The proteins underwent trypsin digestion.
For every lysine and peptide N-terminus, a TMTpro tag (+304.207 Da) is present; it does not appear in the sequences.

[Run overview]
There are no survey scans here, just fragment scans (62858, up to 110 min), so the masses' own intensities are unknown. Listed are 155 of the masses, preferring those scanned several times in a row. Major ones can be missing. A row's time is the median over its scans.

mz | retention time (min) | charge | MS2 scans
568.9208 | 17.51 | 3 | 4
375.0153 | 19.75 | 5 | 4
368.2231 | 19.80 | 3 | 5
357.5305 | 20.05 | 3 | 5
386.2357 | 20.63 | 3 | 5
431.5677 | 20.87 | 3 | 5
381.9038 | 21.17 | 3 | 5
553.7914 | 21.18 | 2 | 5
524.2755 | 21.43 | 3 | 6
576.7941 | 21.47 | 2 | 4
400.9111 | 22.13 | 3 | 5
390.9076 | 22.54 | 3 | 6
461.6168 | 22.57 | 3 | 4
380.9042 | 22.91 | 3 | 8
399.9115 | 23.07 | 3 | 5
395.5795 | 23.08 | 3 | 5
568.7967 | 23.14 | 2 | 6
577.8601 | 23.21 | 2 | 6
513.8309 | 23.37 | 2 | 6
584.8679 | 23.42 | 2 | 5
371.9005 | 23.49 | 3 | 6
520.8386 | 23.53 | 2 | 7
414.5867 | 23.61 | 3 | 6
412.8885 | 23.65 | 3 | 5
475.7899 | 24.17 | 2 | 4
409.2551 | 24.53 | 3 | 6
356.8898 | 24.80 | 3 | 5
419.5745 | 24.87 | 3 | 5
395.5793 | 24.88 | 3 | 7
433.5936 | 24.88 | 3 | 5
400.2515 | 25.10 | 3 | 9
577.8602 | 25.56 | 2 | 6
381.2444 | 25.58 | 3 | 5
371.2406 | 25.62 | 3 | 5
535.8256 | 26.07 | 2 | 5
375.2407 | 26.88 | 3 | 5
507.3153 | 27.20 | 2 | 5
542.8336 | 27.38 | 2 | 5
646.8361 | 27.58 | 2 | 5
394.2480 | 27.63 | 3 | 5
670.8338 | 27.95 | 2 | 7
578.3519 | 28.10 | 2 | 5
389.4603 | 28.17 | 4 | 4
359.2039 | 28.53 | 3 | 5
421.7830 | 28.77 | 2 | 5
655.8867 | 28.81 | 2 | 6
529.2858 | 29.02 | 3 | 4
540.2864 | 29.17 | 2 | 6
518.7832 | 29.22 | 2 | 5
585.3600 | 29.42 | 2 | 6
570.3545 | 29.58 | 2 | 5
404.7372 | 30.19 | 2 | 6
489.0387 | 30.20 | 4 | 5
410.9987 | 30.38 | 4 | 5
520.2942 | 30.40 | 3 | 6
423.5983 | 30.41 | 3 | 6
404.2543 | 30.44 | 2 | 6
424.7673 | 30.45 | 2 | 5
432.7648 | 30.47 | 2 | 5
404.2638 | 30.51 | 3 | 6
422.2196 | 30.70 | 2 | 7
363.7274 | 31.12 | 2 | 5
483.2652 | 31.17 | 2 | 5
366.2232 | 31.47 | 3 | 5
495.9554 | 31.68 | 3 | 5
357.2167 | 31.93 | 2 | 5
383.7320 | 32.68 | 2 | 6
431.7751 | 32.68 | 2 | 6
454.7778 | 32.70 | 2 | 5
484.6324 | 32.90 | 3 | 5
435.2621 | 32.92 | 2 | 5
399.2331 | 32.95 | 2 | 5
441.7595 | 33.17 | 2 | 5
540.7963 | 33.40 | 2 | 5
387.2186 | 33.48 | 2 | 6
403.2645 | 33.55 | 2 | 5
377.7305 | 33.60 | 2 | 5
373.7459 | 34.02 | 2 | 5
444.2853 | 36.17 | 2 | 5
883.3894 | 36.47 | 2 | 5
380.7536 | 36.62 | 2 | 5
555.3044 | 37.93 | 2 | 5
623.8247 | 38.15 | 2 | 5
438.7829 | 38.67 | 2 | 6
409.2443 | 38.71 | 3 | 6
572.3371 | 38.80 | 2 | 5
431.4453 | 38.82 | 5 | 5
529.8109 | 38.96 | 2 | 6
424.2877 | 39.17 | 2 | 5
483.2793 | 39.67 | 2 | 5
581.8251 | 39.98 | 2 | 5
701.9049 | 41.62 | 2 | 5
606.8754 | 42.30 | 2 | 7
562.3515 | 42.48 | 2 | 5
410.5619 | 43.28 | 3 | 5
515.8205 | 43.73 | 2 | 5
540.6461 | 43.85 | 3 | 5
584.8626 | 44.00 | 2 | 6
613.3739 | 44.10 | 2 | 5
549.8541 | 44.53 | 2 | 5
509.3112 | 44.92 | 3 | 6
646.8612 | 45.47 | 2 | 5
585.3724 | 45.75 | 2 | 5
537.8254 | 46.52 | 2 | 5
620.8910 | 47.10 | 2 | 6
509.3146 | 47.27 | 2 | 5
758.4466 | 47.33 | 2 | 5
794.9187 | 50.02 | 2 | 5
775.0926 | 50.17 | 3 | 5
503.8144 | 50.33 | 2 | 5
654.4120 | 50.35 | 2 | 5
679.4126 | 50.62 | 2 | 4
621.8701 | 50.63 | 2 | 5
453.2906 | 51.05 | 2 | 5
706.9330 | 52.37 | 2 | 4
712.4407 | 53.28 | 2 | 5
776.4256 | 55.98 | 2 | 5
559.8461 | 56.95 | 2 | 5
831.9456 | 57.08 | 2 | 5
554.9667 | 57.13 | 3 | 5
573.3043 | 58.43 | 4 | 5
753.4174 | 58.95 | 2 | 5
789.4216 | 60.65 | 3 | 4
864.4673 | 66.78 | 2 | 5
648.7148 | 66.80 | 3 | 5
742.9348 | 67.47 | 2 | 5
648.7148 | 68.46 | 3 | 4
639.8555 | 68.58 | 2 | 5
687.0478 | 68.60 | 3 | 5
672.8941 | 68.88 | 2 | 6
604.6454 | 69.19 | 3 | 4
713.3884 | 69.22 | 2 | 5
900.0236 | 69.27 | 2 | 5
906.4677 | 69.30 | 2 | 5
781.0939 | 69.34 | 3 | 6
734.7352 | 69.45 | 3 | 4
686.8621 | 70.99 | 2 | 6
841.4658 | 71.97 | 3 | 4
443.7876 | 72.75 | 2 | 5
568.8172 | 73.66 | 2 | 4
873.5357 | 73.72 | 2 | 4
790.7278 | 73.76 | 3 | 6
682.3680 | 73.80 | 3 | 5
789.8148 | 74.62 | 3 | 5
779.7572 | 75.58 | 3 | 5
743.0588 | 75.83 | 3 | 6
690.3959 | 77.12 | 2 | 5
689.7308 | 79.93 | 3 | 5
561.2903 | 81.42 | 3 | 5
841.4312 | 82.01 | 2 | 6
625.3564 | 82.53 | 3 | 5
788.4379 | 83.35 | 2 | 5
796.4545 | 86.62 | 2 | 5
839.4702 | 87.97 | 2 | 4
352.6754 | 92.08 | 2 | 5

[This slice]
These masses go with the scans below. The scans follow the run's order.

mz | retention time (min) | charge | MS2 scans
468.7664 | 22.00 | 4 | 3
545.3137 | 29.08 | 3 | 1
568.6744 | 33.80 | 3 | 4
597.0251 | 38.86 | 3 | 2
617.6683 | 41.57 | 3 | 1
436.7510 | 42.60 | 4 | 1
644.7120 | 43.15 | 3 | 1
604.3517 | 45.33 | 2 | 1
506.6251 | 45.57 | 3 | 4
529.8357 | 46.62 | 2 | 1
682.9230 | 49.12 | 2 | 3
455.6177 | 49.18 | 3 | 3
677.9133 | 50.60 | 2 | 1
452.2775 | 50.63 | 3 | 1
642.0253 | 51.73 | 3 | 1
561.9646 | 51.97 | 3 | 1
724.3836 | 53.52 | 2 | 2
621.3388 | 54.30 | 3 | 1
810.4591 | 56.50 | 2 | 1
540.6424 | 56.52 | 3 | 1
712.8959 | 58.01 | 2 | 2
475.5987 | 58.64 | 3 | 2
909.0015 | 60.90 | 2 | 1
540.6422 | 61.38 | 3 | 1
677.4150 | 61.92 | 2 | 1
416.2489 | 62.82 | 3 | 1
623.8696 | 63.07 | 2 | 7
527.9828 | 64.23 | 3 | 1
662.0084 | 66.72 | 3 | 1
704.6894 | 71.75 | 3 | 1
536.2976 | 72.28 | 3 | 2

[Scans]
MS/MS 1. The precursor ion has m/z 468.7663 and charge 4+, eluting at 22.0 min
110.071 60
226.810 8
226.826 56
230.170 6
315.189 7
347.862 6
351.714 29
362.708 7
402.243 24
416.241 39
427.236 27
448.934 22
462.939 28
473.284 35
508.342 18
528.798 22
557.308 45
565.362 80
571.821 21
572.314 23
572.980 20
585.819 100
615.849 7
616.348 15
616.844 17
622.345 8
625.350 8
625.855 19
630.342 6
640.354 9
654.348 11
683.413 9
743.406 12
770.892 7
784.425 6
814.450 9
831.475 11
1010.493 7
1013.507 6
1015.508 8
Annotated peaks:
m/z 110.071: imm. H
m/z 315.189: b3-NH3++
m/z 347.862: y8+++
m/z 351.714: y4++
m/z 416.241: b6++
m/z 508.342: y2
m/z 528.798: b8++
m/z 557.308: b9++
m/z 565.362: y3
m/z 585.819: b10++
m/z 654.348: b11++
m/z 743.406: b5-NH3
m/z 814.450: b6-NH3
m/z 831.475: b6
Proposed sequence: RQGGGAPQGGHGGK
Probability correct: 90%

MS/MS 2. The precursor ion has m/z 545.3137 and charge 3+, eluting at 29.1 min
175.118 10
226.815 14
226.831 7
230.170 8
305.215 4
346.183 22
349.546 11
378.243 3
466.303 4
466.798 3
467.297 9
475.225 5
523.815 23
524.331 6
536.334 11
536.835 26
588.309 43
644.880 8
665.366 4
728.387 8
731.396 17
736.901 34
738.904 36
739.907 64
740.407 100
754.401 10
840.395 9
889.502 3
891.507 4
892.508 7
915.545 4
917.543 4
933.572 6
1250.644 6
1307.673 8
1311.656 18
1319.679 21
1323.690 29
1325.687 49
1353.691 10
Annotated peaks:
m/z 175.118: y1
m/z 305.215: tag ion
m/z 346.183: y3
m/z 466.303: b3++
m/z 475.225: y4
m/z 523.815: b4++
m/z 588.309: y5
m/z 644.880: b6++
m/z 840.395: y7
Proposed sequence: GKHDIEGNR
Probability correct: 99%

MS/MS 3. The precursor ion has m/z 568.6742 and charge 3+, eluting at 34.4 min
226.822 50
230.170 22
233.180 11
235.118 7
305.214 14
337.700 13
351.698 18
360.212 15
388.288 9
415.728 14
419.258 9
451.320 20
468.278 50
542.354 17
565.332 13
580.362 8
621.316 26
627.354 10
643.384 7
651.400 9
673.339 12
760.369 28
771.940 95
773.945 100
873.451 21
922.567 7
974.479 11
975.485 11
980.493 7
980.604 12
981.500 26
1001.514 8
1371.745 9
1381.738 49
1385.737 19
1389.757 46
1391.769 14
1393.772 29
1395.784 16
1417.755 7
Annotated peaks:
m/z 305.214: tag ion
m/z 419.258: b1
m/z 451.320: y1
m/z 542.354: y4++
m/z 580.362: y2
m/z 621.316: b3
m/z 627.354: b6++
m/z 643.384: y6++
m/z 651.400: y3
Proposed sequence: NSN(deam)KAEK
Probability correct: 85%
Alternative assignments: another sequence or form - 15%

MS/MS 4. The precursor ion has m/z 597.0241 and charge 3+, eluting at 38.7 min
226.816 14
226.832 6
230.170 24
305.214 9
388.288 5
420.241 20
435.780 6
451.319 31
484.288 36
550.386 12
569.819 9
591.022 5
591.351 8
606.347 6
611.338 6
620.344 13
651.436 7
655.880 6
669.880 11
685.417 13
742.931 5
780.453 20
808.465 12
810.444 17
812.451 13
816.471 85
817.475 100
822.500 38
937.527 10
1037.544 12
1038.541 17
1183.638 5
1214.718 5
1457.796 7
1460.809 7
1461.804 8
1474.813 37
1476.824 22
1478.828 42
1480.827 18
Annotated peaks:
m/z 305.214: tag ion
m/z 420.241: b1
m/z 451.319: y1
m/z 484.288: b3++
m/z 550.386: y2
m/z 569.819: b5++
m/z 591.022: precursor-H2O+++
m/z 591.351: precursor-NH3+++
m/z 611.338: b6-H2O++
m/z 620.344: b6++
m/z 651.436: y3
m/z 669.880: b7++
m/z 685.417: y7++
m/z 822.500: y5
m/z 937.527: y6
Proposed sequence: DKN(deam)GNTVK
Probability correct: 99%

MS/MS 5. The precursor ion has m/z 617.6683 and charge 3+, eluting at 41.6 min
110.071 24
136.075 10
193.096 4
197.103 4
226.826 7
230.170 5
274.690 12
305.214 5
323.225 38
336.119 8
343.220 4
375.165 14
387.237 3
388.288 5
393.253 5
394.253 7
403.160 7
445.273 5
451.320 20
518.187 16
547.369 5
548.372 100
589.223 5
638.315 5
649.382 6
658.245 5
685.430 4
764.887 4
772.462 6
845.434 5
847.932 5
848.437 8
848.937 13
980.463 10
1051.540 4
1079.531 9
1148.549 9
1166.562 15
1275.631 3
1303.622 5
Annotated peaks:
m/z 110.071: imm. H
m/z 136.075: imm. Y
m/z 274.690: y2++
m/z 305.214: tag ion
m/z 336.119: internal GYD
m/z 343.220: y3++
m/z 451.320: y1
m/z 548.372: y2
m/z 685.430: y3
m/z 772.462: y4
m/z 980.463: b7
m/z 1051.540: a8
m/z 1079.531: b8
m/z 1148.549: b9-H2O
m/z 1166.562: b9
m/z 1275.631: a10
m/z 1303.622: b10
Proposed sequence: Q(-nh3)AGYDASVSHPK
Probability correct: 35%
Alternative assignments: another sequence or form - 65%

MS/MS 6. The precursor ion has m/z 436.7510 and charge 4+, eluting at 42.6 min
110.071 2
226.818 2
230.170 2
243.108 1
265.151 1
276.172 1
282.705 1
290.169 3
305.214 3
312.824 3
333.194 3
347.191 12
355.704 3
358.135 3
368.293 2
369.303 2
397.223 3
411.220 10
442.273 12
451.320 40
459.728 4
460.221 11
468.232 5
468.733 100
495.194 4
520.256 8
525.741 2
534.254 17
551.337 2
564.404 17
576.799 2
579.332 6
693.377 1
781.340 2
Annotated peaks:
m/z 110.071: imm. H
m/z 243.108: internal NQ
m/z 282.705: y2++
m/z 290.169: b2++
m/z 305.214: tag ion
m/z 312.824: b5+++
m/z 347.191: b3++
m/z 358.135: internal NQD
m/z 411.220: b4++
m/z 442.273: b1
m/z 451.320: y1
m/z 459.728: b5-H2O++
m/z 460.221: b5-NH3++
m/z 468.733: b5++
m/z 495.194: internal HNQD
m/z 525.741: b6-NH3++
m/z 534.254: b6++
m/z 551.337: a2
m/z 564.404: y2
m/z 579.332: b2
m/z 693.377: b3
Proposed sequence: HHNQDMIIK
Probability correct: 99%

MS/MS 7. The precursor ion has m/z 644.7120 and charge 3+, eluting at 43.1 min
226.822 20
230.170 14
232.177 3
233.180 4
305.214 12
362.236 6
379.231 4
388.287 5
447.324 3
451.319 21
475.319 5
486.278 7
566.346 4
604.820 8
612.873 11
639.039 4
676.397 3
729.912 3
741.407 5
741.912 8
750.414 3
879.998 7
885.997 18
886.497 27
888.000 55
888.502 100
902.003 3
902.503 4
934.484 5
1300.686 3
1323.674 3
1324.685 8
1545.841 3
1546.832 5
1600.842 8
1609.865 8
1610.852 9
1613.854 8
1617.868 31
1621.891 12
Annotated peaks:
m/z 305.214: tag ion
m/z 362.236: b1
m/z 447.324: a2
m/z 451.319: y1
m/z 475.319: b2
m/z 566.346: y2
m/z 639.039: precursor-NH3+++
m/z 676.397: b4
m/z 741.407: b8++
m/z 741.912: b8++ iso1
m/z 934.484: b6
Proposed sequence: GLSNEEKDK
Probability correct: 90%

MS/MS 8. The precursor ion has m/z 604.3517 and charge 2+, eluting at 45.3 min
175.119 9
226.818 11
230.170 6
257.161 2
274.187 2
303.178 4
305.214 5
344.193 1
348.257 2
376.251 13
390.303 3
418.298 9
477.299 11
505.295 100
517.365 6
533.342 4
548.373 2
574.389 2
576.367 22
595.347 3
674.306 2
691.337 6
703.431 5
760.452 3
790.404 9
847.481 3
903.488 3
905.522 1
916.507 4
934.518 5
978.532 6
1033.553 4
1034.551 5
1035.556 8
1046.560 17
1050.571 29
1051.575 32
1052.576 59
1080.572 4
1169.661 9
Annotated peaks:
m/z 175.119: y1
m/z 257.161: y2-NH3
m/z 274.187: y2
m/z 305.214: tag ion
m/z 344.193: y3-NH3
m/z 390.303: a1
m/z 418.298: b1
m/z 517.365: b2
m/z 574.389: b3
m/z 595.347: precursor-H2O++
m/z 674.306: y7-NH3
m/z 691.337: y7
m/z 703.431: b4
m/z 760.452: b5
m/z 790.404: y8
m/z 847.481: b6
m/z 916.507: b7-H2O
m/z 934.518: b7
Proposed sequence: LVGEGSSVR
Probability correct: 99%

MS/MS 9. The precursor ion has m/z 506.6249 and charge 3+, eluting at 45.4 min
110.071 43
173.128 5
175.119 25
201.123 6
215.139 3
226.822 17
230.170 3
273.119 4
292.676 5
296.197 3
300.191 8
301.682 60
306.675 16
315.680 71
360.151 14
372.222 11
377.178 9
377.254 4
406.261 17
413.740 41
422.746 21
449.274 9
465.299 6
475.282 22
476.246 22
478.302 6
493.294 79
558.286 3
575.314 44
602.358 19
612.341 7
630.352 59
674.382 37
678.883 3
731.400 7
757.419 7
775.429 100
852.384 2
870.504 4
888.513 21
Annotated peaks:
m/z 110.071: imm. H
m/z 173.128: internal TV-CO
m/z 175.119: y1
m/z 201.123: internal TV
m/z 215.139: internal IT
m/z 273.119: y2-NH3
m/z 300.191: internal TVV
m/z 306.675: b3-H2O++
m/z 315.680: b3++
m/z 360.151: y3-NH3
m/z 372.222: b4++
m/z 377.178: y3
m/z 406.261: b1
m/z 413.740: b5-H2O++
m/z 422.746: b5++
m/z 465.299: a2
m/z 475.282: b2-H2O
m/z 476.246: y4
m/z 493.294: b2
m/z 558.286: y5-NH3
m/z 575.314: y5
m/z 602.358: a3
m/z 612.341: b3-H2O
m/z 630.352: b3
m/z 674.382: y6
m/z 757.419: y7-H2O
m/z 775.429: y7
m/z 870.504: y8-H2O
m/z 888.513: y8
Proposed sequence: TSHITVVVSDR
Probability correct: 99%

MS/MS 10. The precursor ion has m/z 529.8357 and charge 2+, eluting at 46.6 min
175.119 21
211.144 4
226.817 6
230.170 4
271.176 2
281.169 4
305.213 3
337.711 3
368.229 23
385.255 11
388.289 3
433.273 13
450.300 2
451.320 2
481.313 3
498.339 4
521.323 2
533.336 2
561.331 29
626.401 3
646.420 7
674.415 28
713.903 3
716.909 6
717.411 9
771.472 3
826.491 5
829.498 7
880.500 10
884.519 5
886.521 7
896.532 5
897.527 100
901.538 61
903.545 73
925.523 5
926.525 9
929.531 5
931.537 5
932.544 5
Annotated peaks:
m/z 175.119: y1
m/z 271.176: y2-NH3
m/z 305.213: tag ion
m/z 368.229: y3-NH3
m/z 385.255: y3
m/z 433.273: b1
m/z 521.323: precursor-NH3++
m/z 626.401: y6
m/z 646.420: a4
m/z 674.415: b4
m/z 771.472: b5
Proposed sequence: QIGAPLR
Probability correct: 35%
Alternative assignments: another sequence or form - 65%

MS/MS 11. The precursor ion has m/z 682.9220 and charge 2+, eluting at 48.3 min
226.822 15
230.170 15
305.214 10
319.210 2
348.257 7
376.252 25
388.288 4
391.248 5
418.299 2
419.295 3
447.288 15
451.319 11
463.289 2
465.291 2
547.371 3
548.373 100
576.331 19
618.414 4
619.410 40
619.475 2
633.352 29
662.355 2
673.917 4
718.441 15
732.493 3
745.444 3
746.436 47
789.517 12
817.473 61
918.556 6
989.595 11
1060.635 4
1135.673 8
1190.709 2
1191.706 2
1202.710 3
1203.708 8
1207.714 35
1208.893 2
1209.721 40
Annotated peaks:
m/z 305.214: tag ion
m/z 348.257: a1
m/z 376.252: b1
m/z 419.295: a2
m/z 447.288: b2
m/z 451.319: y1
m/z 548.373: y2
m/z 576.331: b3
m/z 619.410: y3
m/z 633.352: b4
m/z 673.917: precursor-H2O++
m/z 718.441: a5
m/z 732.493: y4
m/z 746.436: b5
m/z 789.517: y5
m/z 817.473: b6
m/z 918.556: y6
m/z 989.595: y7
Proposed sequence: AAEGIAPK
Probability correct: 99%

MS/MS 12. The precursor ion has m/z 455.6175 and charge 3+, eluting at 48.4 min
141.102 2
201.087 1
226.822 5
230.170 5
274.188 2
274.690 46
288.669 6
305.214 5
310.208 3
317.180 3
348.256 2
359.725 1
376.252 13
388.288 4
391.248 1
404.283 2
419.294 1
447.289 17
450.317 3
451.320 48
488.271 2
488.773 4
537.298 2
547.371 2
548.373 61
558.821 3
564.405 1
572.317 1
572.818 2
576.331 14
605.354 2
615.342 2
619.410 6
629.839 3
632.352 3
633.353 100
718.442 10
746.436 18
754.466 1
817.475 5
Same neutral mass as scan 11, at another charge and at about the same time. Recurring here: scan 11's b2, b3, b4, b5, b6, y1, y2 and y3.
Annotated peaks:
m/z 201.087: internal AE
m/z 274.690: y2++
m/z 305.214: tag ion
m/z 310.208: y3++
m/z 348.256: a1
m/z 376.252: b1
m/z 419.294: a2
m/z 447.289: b2
m/z 451.320: y1
m/z 548.373: y2
m/z 576.331: b3
m/z 605.354: a4
m/z 615.342: b4-H2O
m/z 619.410: y3
m/z 633.353: b4
m/z 718.442: a5
m/z 746.436: b5
m/z 817.475: b6
Proposed sequence: AAEGIAPK
Probability correct: 99%

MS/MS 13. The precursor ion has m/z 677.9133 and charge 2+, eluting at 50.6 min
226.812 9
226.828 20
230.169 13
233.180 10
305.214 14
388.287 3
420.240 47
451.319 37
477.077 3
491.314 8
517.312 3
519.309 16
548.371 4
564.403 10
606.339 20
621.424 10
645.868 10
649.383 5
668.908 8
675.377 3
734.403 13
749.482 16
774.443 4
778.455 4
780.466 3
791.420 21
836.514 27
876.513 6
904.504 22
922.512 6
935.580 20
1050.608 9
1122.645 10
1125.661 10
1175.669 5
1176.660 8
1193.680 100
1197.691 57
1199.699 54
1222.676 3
Annotated peaks:
m/z 305.214: tag ion
m/z 420.240: b1
m/z 451.319: y1
m/z 491.314: a2
m/z 519.309: b2
m/z 564.403: y2
m/z 606.339: b3
m/z 621.424: y3
m/z 668.908: precursor-H2O++
m/z 734.403: b5
m/z 749.482: y5
m/z 791.420: b6
m/z 836.514: y6
m/z 876.513: a7
m/z 904.504: b7
m/z 935.580: y7
Proposed sequence: DVSAGGLK
Probability correct: 98%

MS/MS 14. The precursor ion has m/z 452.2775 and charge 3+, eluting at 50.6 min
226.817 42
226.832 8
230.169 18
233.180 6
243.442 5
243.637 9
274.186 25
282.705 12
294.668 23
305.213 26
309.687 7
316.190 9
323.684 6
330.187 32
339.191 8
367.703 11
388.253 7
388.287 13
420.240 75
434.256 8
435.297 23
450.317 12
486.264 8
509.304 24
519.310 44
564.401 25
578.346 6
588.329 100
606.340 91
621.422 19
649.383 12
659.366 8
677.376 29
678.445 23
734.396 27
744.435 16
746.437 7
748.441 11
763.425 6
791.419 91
Same neutral mass as scan 13, at another charge and at about the same time. Shared peaks include that scan's b1, b2, b3, b5, b6, y2 and y3.
Annotated peaks:
m/z 282.705: y2++
m/z 305.213: tag ion
m/z 420.240: b1
m/z 519.310: b2
m/z 564.401: y2
m/z 578.346: a3
m/z 588.329: b3-H2O
m/z 606.340: b3
m/z 621.422: y3
m/z 649.383: a4
m/z 659.366: b4-H2O
m/z 677.376: b4
m/z 678.445: y4
m/z 734.396: b5
m/z 763.425: a6
m/z 791.419: b6
Proposed sequence: DVSAGGLK
Probability correct: 99%

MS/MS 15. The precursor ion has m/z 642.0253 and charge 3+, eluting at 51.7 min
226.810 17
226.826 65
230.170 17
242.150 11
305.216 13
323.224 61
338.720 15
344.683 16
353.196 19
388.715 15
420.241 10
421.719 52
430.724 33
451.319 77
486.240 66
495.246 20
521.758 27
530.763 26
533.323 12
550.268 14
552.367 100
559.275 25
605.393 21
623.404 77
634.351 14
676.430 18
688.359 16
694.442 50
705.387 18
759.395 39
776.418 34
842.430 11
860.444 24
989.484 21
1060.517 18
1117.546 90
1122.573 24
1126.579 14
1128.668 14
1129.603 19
Annotated peaks: none made
Proposed sequence: unidentified

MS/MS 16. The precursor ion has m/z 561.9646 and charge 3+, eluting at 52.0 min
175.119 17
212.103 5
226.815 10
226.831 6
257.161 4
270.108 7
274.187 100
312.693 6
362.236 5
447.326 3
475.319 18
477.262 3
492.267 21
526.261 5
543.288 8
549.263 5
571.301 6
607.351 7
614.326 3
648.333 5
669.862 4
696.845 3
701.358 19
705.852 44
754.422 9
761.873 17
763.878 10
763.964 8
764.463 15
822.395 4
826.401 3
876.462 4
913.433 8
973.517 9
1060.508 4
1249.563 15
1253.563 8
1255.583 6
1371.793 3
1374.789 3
Annotated peaks:
m/z 175.119: y1
m/z 257.161: y2-NH3
m/z 270.108: internal PGD
m/z 274.187: y2
m/z 312.693: b2++
m/z 492.267: b5++
m/z 526.261: y5-NH3
m/z 543.288: y5
m/z 571.301: b7++
m/z 607.351: b2-NH3
m/z 614.326: y6
m/z 648.333: b9++
m/z 696.845: b10-H2O++
m/z 701.358: y7
m/z 705.852: b10++
m/z 754.422: b3-NH3
m/z 913.433: y9
m/z 1060.508: y10
Proposed sequence: YRFPDSAPGDVR
Probability correct: 99%

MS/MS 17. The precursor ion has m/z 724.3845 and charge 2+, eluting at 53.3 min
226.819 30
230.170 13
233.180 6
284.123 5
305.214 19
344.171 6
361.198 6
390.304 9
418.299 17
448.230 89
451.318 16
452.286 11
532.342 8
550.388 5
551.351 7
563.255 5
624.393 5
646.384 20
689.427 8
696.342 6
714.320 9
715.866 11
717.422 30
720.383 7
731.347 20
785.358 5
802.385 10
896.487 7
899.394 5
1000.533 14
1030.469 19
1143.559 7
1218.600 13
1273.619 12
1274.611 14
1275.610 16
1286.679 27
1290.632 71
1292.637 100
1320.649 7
Annotated peaks:
m/z 284.123: internal PAD
m/z 305.214: tag ion
m/z 344.171: y2-NH3
m/z 361.198: y2
m/z 390.304: a1
m/z 418.299: b1
m/z 448.230: y3
m/z 532.342: b2
m/z 563.255: y4
m/z 646.384: b3
m/z 689.427: a4
m/z 714.320: y6-NH3
m/z 715.866: precursor-NH3++
m/z 717.422: b4
m/z 731.347: y6
m/z 785.358: y7-NH3
m/z 802.385: y7
m/z 899.394: y8-NH3
m/z 1000.533: b7
m/z 1030.469: y9
Proposed sequence: LNNAPADSWR
Probability correct: 99%

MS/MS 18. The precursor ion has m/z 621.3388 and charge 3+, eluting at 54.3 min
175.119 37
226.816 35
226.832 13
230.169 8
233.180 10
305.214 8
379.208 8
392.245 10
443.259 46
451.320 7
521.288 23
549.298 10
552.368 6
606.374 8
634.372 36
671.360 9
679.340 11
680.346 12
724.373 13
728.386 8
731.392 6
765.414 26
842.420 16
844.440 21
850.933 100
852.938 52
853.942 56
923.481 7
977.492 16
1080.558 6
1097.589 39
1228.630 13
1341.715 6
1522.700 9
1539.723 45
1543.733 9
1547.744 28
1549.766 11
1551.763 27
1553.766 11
Annotated peaks:
m/z 175.119: y1
m/z 305.214: tag ion
m/z 392.245: b1
m/z 443.259: y4++
m/z 521.288: b2
m/z 549.298: y6++
m/z 606.374: a3
m/z 634.372: b3
m/z 671.360: y8++
m/z 765.414: b4
m/z 844.440: b9++
m/z 923.481: internal PDKYD
m/z 977.492: b6
m/z 1080.558: y6-NH3
m/z 1097.589: y6
m/z 1228.630: y7
m/z 1341.715: y8
Proposed sequence: SELMPDKYDR
Probability correct: 99%

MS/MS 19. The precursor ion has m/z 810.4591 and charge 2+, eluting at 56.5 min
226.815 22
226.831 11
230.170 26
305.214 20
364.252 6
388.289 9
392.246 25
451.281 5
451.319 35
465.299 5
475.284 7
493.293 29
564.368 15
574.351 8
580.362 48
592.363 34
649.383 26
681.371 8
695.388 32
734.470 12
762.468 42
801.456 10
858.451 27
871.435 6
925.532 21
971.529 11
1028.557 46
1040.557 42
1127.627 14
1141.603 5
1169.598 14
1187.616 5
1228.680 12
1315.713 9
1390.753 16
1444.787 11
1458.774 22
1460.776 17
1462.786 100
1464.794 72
Annotated peaks:
m/z 305.214: tag ion
m/z 364.252: a1
m/z 392.246: b1
m/z 451.319: y1
m/z 465.299: a2
m/z 475.284: b2-H2O
m/z 493.293: b2
m/z 564.368: a3
m/z 574.351: b3-H2O
m/z 580.362: y2
m/z 592.363: b3
m/z 649.383: b4
m/z 695.388: y3
m/z 734.470: a5
m/z 762.468: b5
m/z 801.456: precursor-H2O++
m/z 858.451: y4
m/z 925.532: b6
m/z 971.529: y5
m/z 1028.557: y6
m/z 1040.557: b7
m/z 1127.627: y7
m/z 1141.603: a8
m/z 1169.598: b8
m/z 1228.680: y8
Proposed sequence: STVGLYDEK
Probability correct: 99%

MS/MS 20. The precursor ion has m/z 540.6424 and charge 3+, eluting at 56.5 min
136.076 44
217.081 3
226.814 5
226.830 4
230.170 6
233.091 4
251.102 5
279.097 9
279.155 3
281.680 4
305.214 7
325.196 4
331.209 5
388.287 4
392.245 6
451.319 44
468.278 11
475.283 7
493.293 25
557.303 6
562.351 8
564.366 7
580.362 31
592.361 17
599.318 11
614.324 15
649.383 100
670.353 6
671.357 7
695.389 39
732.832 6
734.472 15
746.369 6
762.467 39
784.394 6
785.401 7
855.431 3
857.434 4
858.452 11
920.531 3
Same neutral mass as scan 19, at another charge and at about the same time. The peaks in common include that scan's b2, b3, b4, b5, y1, y2, y3 and y4.
Annotated peaks:
m/z 136.076: imm. Y
m/z 251.102: internal YD-CO
m/z 279.097: internal YD
m/z 281.680: y2-H2O++
m/z 305.214: tag ion
m/z 392.245: b1
m/z 451.319: y1
m/z 475.283: b2-H2O
m/z 493.293: b2
m/z 562.351: y2-H2O
m/z 564.366: a3
m/z 580.362: y2
m/z 592.361: b3
m/z 649.383: b4
m/z 695.389: y3
m/z 734.472: a5
m/z 762.467: b5
m/z 858.452: y4
Proposed sequence: STVGLYDEK
Probability correct: 99%

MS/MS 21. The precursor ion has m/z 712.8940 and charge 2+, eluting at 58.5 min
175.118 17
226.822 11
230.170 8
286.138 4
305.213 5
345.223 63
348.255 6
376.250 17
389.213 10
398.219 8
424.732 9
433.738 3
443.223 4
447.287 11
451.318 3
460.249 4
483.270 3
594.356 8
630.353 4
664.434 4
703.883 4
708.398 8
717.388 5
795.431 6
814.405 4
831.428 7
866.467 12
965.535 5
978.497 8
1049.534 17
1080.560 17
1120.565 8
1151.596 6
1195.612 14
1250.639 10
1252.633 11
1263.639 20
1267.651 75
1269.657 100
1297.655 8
Annotated peaks:
m/z 175.118: y1
m/z 286.138: internal AVD
m/z 305.213: tag ion
m/z 345.223: y3
m/z 348.255: a1
m/z 376.250: b1
m/z 443.223: y4-NH3
m/z 447.287: b2
m/z 460.249: y4
m/z 594.356: b3
m/z 630.353: y6
m/z 703.883: precursor-H2O++
m/z 708.398: b4
m/z 717.388: y7
m/z 795.431: b5
m/z 814.405: y8-NH3
m/z 831.428: y8
m/z 866.467: b6
m/z 965.535: b7
m/z 978.497: y9
m/z 1049.534: y10
m/z 1080.560: b8
m/z 1151.596: b9
Proposed sequence: AAFNSAVDAVR
Probability correct: 99%

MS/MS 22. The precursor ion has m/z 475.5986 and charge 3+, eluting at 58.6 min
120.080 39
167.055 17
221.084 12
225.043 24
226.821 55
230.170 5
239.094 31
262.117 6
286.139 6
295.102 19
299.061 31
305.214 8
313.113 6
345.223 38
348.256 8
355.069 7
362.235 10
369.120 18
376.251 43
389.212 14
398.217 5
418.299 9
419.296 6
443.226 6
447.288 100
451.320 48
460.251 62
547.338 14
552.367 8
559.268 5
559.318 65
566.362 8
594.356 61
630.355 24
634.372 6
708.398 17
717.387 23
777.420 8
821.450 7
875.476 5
Same neutral mass as scan 21, in a different charge state and at about the same time. The peaks in common include that scan's b1, b2, b3, b4, y3, y4, y6 and y7.
Annotated peaks:
m/z 120.080: imm. F
m/z 262.117: internal FN
m/z 286.139: internal AVD
m/z 305.214: tag ion
m/z 345.223: y3
m/z 348.256: a1
m/z 376.251: b1
m/z 419.296: a2
m/z 443.226: y4-NH3
m/z 447.288: b2
m/z 460.251: y4
m/z 559.318: y5
m/z 566.362: a3
m/z 594.356: b3
m/z 630.355: y6
m/z 708.398: b4
m/z 717.387: y7
m/z 777.420: b5-H2O
Proposed sequence: AAFNSAVDAVR
Probability correct: 99%

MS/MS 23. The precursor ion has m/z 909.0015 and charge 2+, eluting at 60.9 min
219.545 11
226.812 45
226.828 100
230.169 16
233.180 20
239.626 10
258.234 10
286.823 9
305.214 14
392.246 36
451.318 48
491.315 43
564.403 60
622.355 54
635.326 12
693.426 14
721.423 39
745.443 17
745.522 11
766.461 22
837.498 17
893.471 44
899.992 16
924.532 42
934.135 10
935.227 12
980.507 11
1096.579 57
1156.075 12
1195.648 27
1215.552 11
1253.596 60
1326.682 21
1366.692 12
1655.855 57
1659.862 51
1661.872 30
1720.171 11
Annotated peaks:
m/z 305.214: tag ion
m/z 392.246: b1
m/z 451.318: y1
m/z 491.315: b2
m/z 564.403: y2
m/z 622.355: b3
m/z 693.426: a4
m/z 721.423: b4
m/z 766.461: y4
m/z 837.498: y5
m/z 893.471: b6
m/z 899.992: precursor-H2O++
m/z 924.532: y6
m/z 980.507: b7
m/z 1096.579: y8
m/z 1195.648: y9
m/z 1253.596: b10
m/z 1326.682: y10
m/z 1366.692: b11
Proposed sequence: SVMVGDSASDLK
Probability correct: 99%

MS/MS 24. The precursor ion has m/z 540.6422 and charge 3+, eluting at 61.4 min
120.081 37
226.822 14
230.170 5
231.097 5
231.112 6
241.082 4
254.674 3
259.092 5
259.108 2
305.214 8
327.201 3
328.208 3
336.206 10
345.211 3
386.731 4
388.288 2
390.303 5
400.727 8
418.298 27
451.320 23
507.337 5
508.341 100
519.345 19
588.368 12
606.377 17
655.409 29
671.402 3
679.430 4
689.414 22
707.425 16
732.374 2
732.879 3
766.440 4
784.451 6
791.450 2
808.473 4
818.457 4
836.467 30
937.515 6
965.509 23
Annotated peaks:
m/z 120.081: imm. F
m/z 231.097: internal TE
m/z 241.082: internal EE-H2O
m/z 254.674: y2++
m/z 259.092: internal EE
m/z 305.214: tag ion
m/z 328.208: y3++
m/z 390.303: a1
m/z 418.298: b1
m/z 451.320: y1
m/z 508.341: y2
m/z 519.345: b2
m/z 588.368: b3-H2O
m/z 606.377: b3
m/z 655.409: y3
m/z 679.430: a4
m/z 689.414: b4-H2O
m/z 707.425: b4
m/z 766.440: y4-H2O
m/z 784.451: y4
m/z 808.473: a5
m/z 818.457: b5-H2O
m/z 836.467: b5
m/z 937.515: a6
m/z 965.509: b6
Proposed sequence: LTSTEEFGK
Probability correct: 99%

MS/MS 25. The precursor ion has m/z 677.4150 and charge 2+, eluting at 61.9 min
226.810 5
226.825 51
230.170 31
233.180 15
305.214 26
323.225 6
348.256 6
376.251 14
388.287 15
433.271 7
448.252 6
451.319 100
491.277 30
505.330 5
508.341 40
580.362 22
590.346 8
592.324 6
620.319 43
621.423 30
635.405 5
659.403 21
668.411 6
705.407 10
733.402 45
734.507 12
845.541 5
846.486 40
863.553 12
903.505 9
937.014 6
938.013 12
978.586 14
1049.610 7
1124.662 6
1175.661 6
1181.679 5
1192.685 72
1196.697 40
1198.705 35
Annotated peaks:
m/z 305.214: tag ion
m/z 348.256: a1
m/z 376.251: b1
m/z 451.319: y1
m/z 491.277: b2
m/z 508.341: y2
m/z 592.324: a3
m/z 620.319: b3
m/z 621.423: y3
m/z 668.411: precursor-H2O++
m/z 705.407: a4
m/z 733.402: b4
m/z 734.507: y4
m/z 845.541: y5-H2O
m/z 846.486: b5
m/z 863.553: y5
m/z 903.505: b6
m/z 978.586: y6
Proposed sequence: ADEILGK
Probability correct: 90%
Alternative assignments: ADELLGK - 5%
Mass alone cannot separate the I and L versions.

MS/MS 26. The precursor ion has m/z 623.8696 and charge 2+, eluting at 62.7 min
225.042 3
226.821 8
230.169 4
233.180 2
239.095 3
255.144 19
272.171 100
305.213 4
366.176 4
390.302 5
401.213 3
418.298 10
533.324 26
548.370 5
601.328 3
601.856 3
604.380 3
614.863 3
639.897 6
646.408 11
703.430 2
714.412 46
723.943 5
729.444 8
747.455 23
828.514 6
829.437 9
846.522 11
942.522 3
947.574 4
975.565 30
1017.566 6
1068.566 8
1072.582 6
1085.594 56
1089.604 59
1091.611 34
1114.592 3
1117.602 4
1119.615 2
Annotated peaks:
m/z 255.144: y2-NH3
m/z 272.171: y2
m/z 305.213: tag ion
m/z 390.302: a1
m/z 401.213: y3
m/z 418.298: b1
m/z 533.324: b2
m/z 601.328: y5
m/z 614.863: precursor-H2O++
m/z 646.408: b3
m/z 714.412: y6
m/z 729.444: b4-H2O
m/z 747.455: b4
m/z 828.514: b5-H2O
m/z 829.437: y7
m/z 846.522: b5
m/z 947.574: a6
m/z 975.565: b6
Proposed sequence: IDLTVEPR
Probability correct: 99%

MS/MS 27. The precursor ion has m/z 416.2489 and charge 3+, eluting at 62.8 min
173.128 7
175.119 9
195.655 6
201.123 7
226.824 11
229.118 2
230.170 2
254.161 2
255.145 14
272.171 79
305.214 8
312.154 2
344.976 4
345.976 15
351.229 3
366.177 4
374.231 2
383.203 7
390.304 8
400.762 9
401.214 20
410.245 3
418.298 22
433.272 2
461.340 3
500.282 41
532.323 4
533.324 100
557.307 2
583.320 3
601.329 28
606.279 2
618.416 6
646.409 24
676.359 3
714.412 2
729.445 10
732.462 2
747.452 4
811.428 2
The same neutral mass as scan 26, in a different charge state and at about the same time. The peaks in common include that scan's b1, b2, b3, b4, y2, y3, y5 and y6.
Annotated peaks:
m/z 173.128: internal TV-CO
m/z 175.119: y1
m/z 201.123: internal TV
m/z 229.118: internal DL
m/z 254.161: y2-H2O
m/z 255.145: y2-NH3
m/z 272.171: y2
m/z 305.214: tag ion
m/z 383.203: y3-H2O
m/z 390.304: a1
m/z 401.214: y3
m/z 410.245: precursor-H2O+++
m/z 418.298: b1
m/z 500.282: y4
m/z 533.324: b2
m/z 583.320: y5-H2O
m/z 601.329: y5
m/z 618.416: a3
m/z 646.409: b3
m/z 714.412: y6
m/z 729.445: b4-H2O
m/z 747.452: b4
m/z 811.428: y7-H2O
Proposed sequence: IDLTVEPR
Probability correct: 99%

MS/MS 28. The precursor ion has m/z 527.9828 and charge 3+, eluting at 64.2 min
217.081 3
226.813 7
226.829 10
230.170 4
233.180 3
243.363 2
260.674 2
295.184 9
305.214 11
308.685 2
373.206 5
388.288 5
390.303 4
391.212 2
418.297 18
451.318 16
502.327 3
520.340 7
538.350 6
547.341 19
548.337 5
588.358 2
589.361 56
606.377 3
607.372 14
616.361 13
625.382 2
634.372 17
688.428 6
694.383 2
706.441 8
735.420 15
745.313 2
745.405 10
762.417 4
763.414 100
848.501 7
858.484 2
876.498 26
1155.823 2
Annotated peaks: none made
Proposed sequence: no peptide assigned

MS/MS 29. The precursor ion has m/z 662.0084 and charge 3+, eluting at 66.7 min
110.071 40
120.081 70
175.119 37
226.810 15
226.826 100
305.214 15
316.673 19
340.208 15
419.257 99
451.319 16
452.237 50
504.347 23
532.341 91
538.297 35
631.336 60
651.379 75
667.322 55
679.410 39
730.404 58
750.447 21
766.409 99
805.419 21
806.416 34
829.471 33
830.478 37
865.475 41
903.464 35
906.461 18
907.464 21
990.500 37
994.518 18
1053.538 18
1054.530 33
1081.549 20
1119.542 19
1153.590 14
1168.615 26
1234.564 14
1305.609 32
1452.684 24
Annotated peaks:
m/z 110.071: imm. H
m/z 120.081: imm. F
m/z 175.119: y1
m/z 305.214: tag ion
m/z 419.257: b1
m/z 452.237: y7++
m/z 504.347: a2
m/z 532.341: b2
m/z 538.297: y4
m/z 651.379: y5
m/z 667.322: b9++
m/z 679.410: b3
m/z 750.447: b4
m/z 766.409: y6
m/z 865.475: b5
m/z 903.464: y7
m/z 990.500: y8
m/z 994.518: b6
m/z 1081.549: b7
m/z 1119.542: y9
m/z 1234.564: y10
m/z 1305.609: y11
m/z 1452.684: y12
Proposed sequence: NIFADESHDIYTVR
Probability correct: 99%
Another precursor seems to contribute: NPDVVVFTGNSVSSVR [z=3] - b3 631.336, b4 730.404, y8 805.419, b5 829.471, y9 906.461, y10 1053.538

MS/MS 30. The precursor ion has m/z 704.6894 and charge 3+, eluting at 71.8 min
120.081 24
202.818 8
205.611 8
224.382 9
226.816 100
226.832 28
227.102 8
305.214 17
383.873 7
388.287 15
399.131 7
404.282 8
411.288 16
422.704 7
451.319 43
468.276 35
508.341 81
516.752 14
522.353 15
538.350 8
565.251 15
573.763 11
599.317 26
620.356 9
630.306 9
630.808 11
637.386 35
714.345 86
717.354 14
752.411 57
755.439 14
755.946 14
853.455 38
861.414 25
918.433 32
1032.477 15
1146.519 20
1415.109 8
Annotated peaks:
m/z 120.081: imm. F
m/z 305.214: tag ion
m/z 451.319: y1
m/z 468.276: b1
m/z 508.341: y2
m/z 599.317: b2
m/z 620.356: y3-NH3
m/z 637.386: y3
m/z 714.345: b3
m/z 752.411: y4
m/z 853.455: y5
m/z 861.414: b4
m/z 918.433: b5
m/z 1032.477: b6
m/z 1146.519: b7
Proposed sequence: YMDFGNNLTDEGK
Probability correct: 99%

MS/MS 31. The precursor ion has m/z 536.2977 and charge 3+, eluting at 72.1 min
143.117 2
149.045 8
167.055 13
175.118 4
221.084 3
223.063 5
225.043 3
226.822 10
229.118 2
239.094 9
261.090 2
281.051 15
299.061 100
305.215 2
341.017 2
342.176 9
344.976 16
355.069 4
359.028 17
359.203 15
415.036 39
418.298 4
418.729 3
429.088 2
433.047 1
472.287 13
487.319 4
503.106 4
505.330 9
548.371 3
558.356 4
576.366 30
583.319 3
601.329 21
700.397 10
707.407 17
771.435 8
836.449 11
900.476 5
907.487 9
Annotated peaks:
m/z 175.118: y1
m/z 229.118: internal VE
m/z 261.090: internal ME
m/z 305.215: tag ion
m/z 342.176: y3-NH3
m/z 359.203: y3
m/z 418.298: b1
m/z 472.287: y4
m/z 487.319: b2-H2O
m/z 505.330: b2
m/z 548.371: a3
m/z 558.356: b3-H2O
m/z 576.366: b3
m/z 583.319: y5-H2O
m/z 601.329: y5
m/z 700.397: y6
m/z 707.407: b4
m/z 771.435: y7
m/z 836.449: b5
m/z 900.476: y8
m/z 907.487: b6
Proposed sequence: LSAMEAVEIPSR
Probability correct: 99%

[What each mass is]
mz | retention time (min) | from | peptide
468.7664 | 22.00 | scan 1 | RQGGGAPQGGHGGK
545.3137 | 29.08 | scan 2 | GKHDIEGNR
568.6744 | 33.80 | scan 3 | NSN(deam)KAEK
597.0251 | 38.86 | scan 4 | DKN(deam)GNTVK
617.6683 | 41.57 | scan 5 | Q(-nh3)AGYDASVSHPK (only a guess)
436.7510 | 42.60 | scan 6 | HHNQDMIIK
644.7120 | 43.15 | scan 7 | GLSNEEKDK
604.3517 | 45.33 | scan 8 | LVGEGSSVR
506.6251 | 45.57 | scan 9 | TSHITVVVSDR
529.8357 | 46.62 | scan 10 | QIGAPLR (only a guess)
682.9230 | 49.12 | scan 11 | AAEGIAPK
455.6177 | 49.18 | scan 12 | AAEGIAPK
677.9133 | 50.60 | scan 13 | DVSAGGLK
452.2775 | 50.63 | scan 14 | DVSAGGLK
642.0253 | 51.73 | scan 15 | unlabelled
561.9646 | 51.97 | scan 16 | YRFPDSAPGDVR
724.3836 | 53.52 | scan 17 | LNNAPADSWR
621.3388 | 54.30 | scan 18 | SELMPDKYDR
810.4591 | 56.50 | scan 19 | STVGLYDEK
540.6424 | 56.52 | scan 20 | STVGLYDEK
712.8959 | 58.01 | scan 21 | AAFNSAVDAVR
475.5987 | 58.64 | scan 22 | AAFNSAVDAVR
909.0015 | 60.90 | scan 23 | SVMVGDSASDLK
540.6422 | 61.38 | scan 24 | LTSTEEFGK
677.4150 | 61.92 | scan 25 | ADEILGK
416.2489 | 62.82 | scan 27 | IDLTVEPR
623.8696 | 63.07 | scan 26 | IDLTVEPR
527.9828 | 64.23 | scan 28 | unlabelled
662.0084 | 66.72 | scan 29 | NIFADESHDIYTVR
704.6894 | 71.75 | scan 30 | YMDFGNNLTDEGK
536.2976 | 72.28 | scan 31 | LSAMEAVEIPSR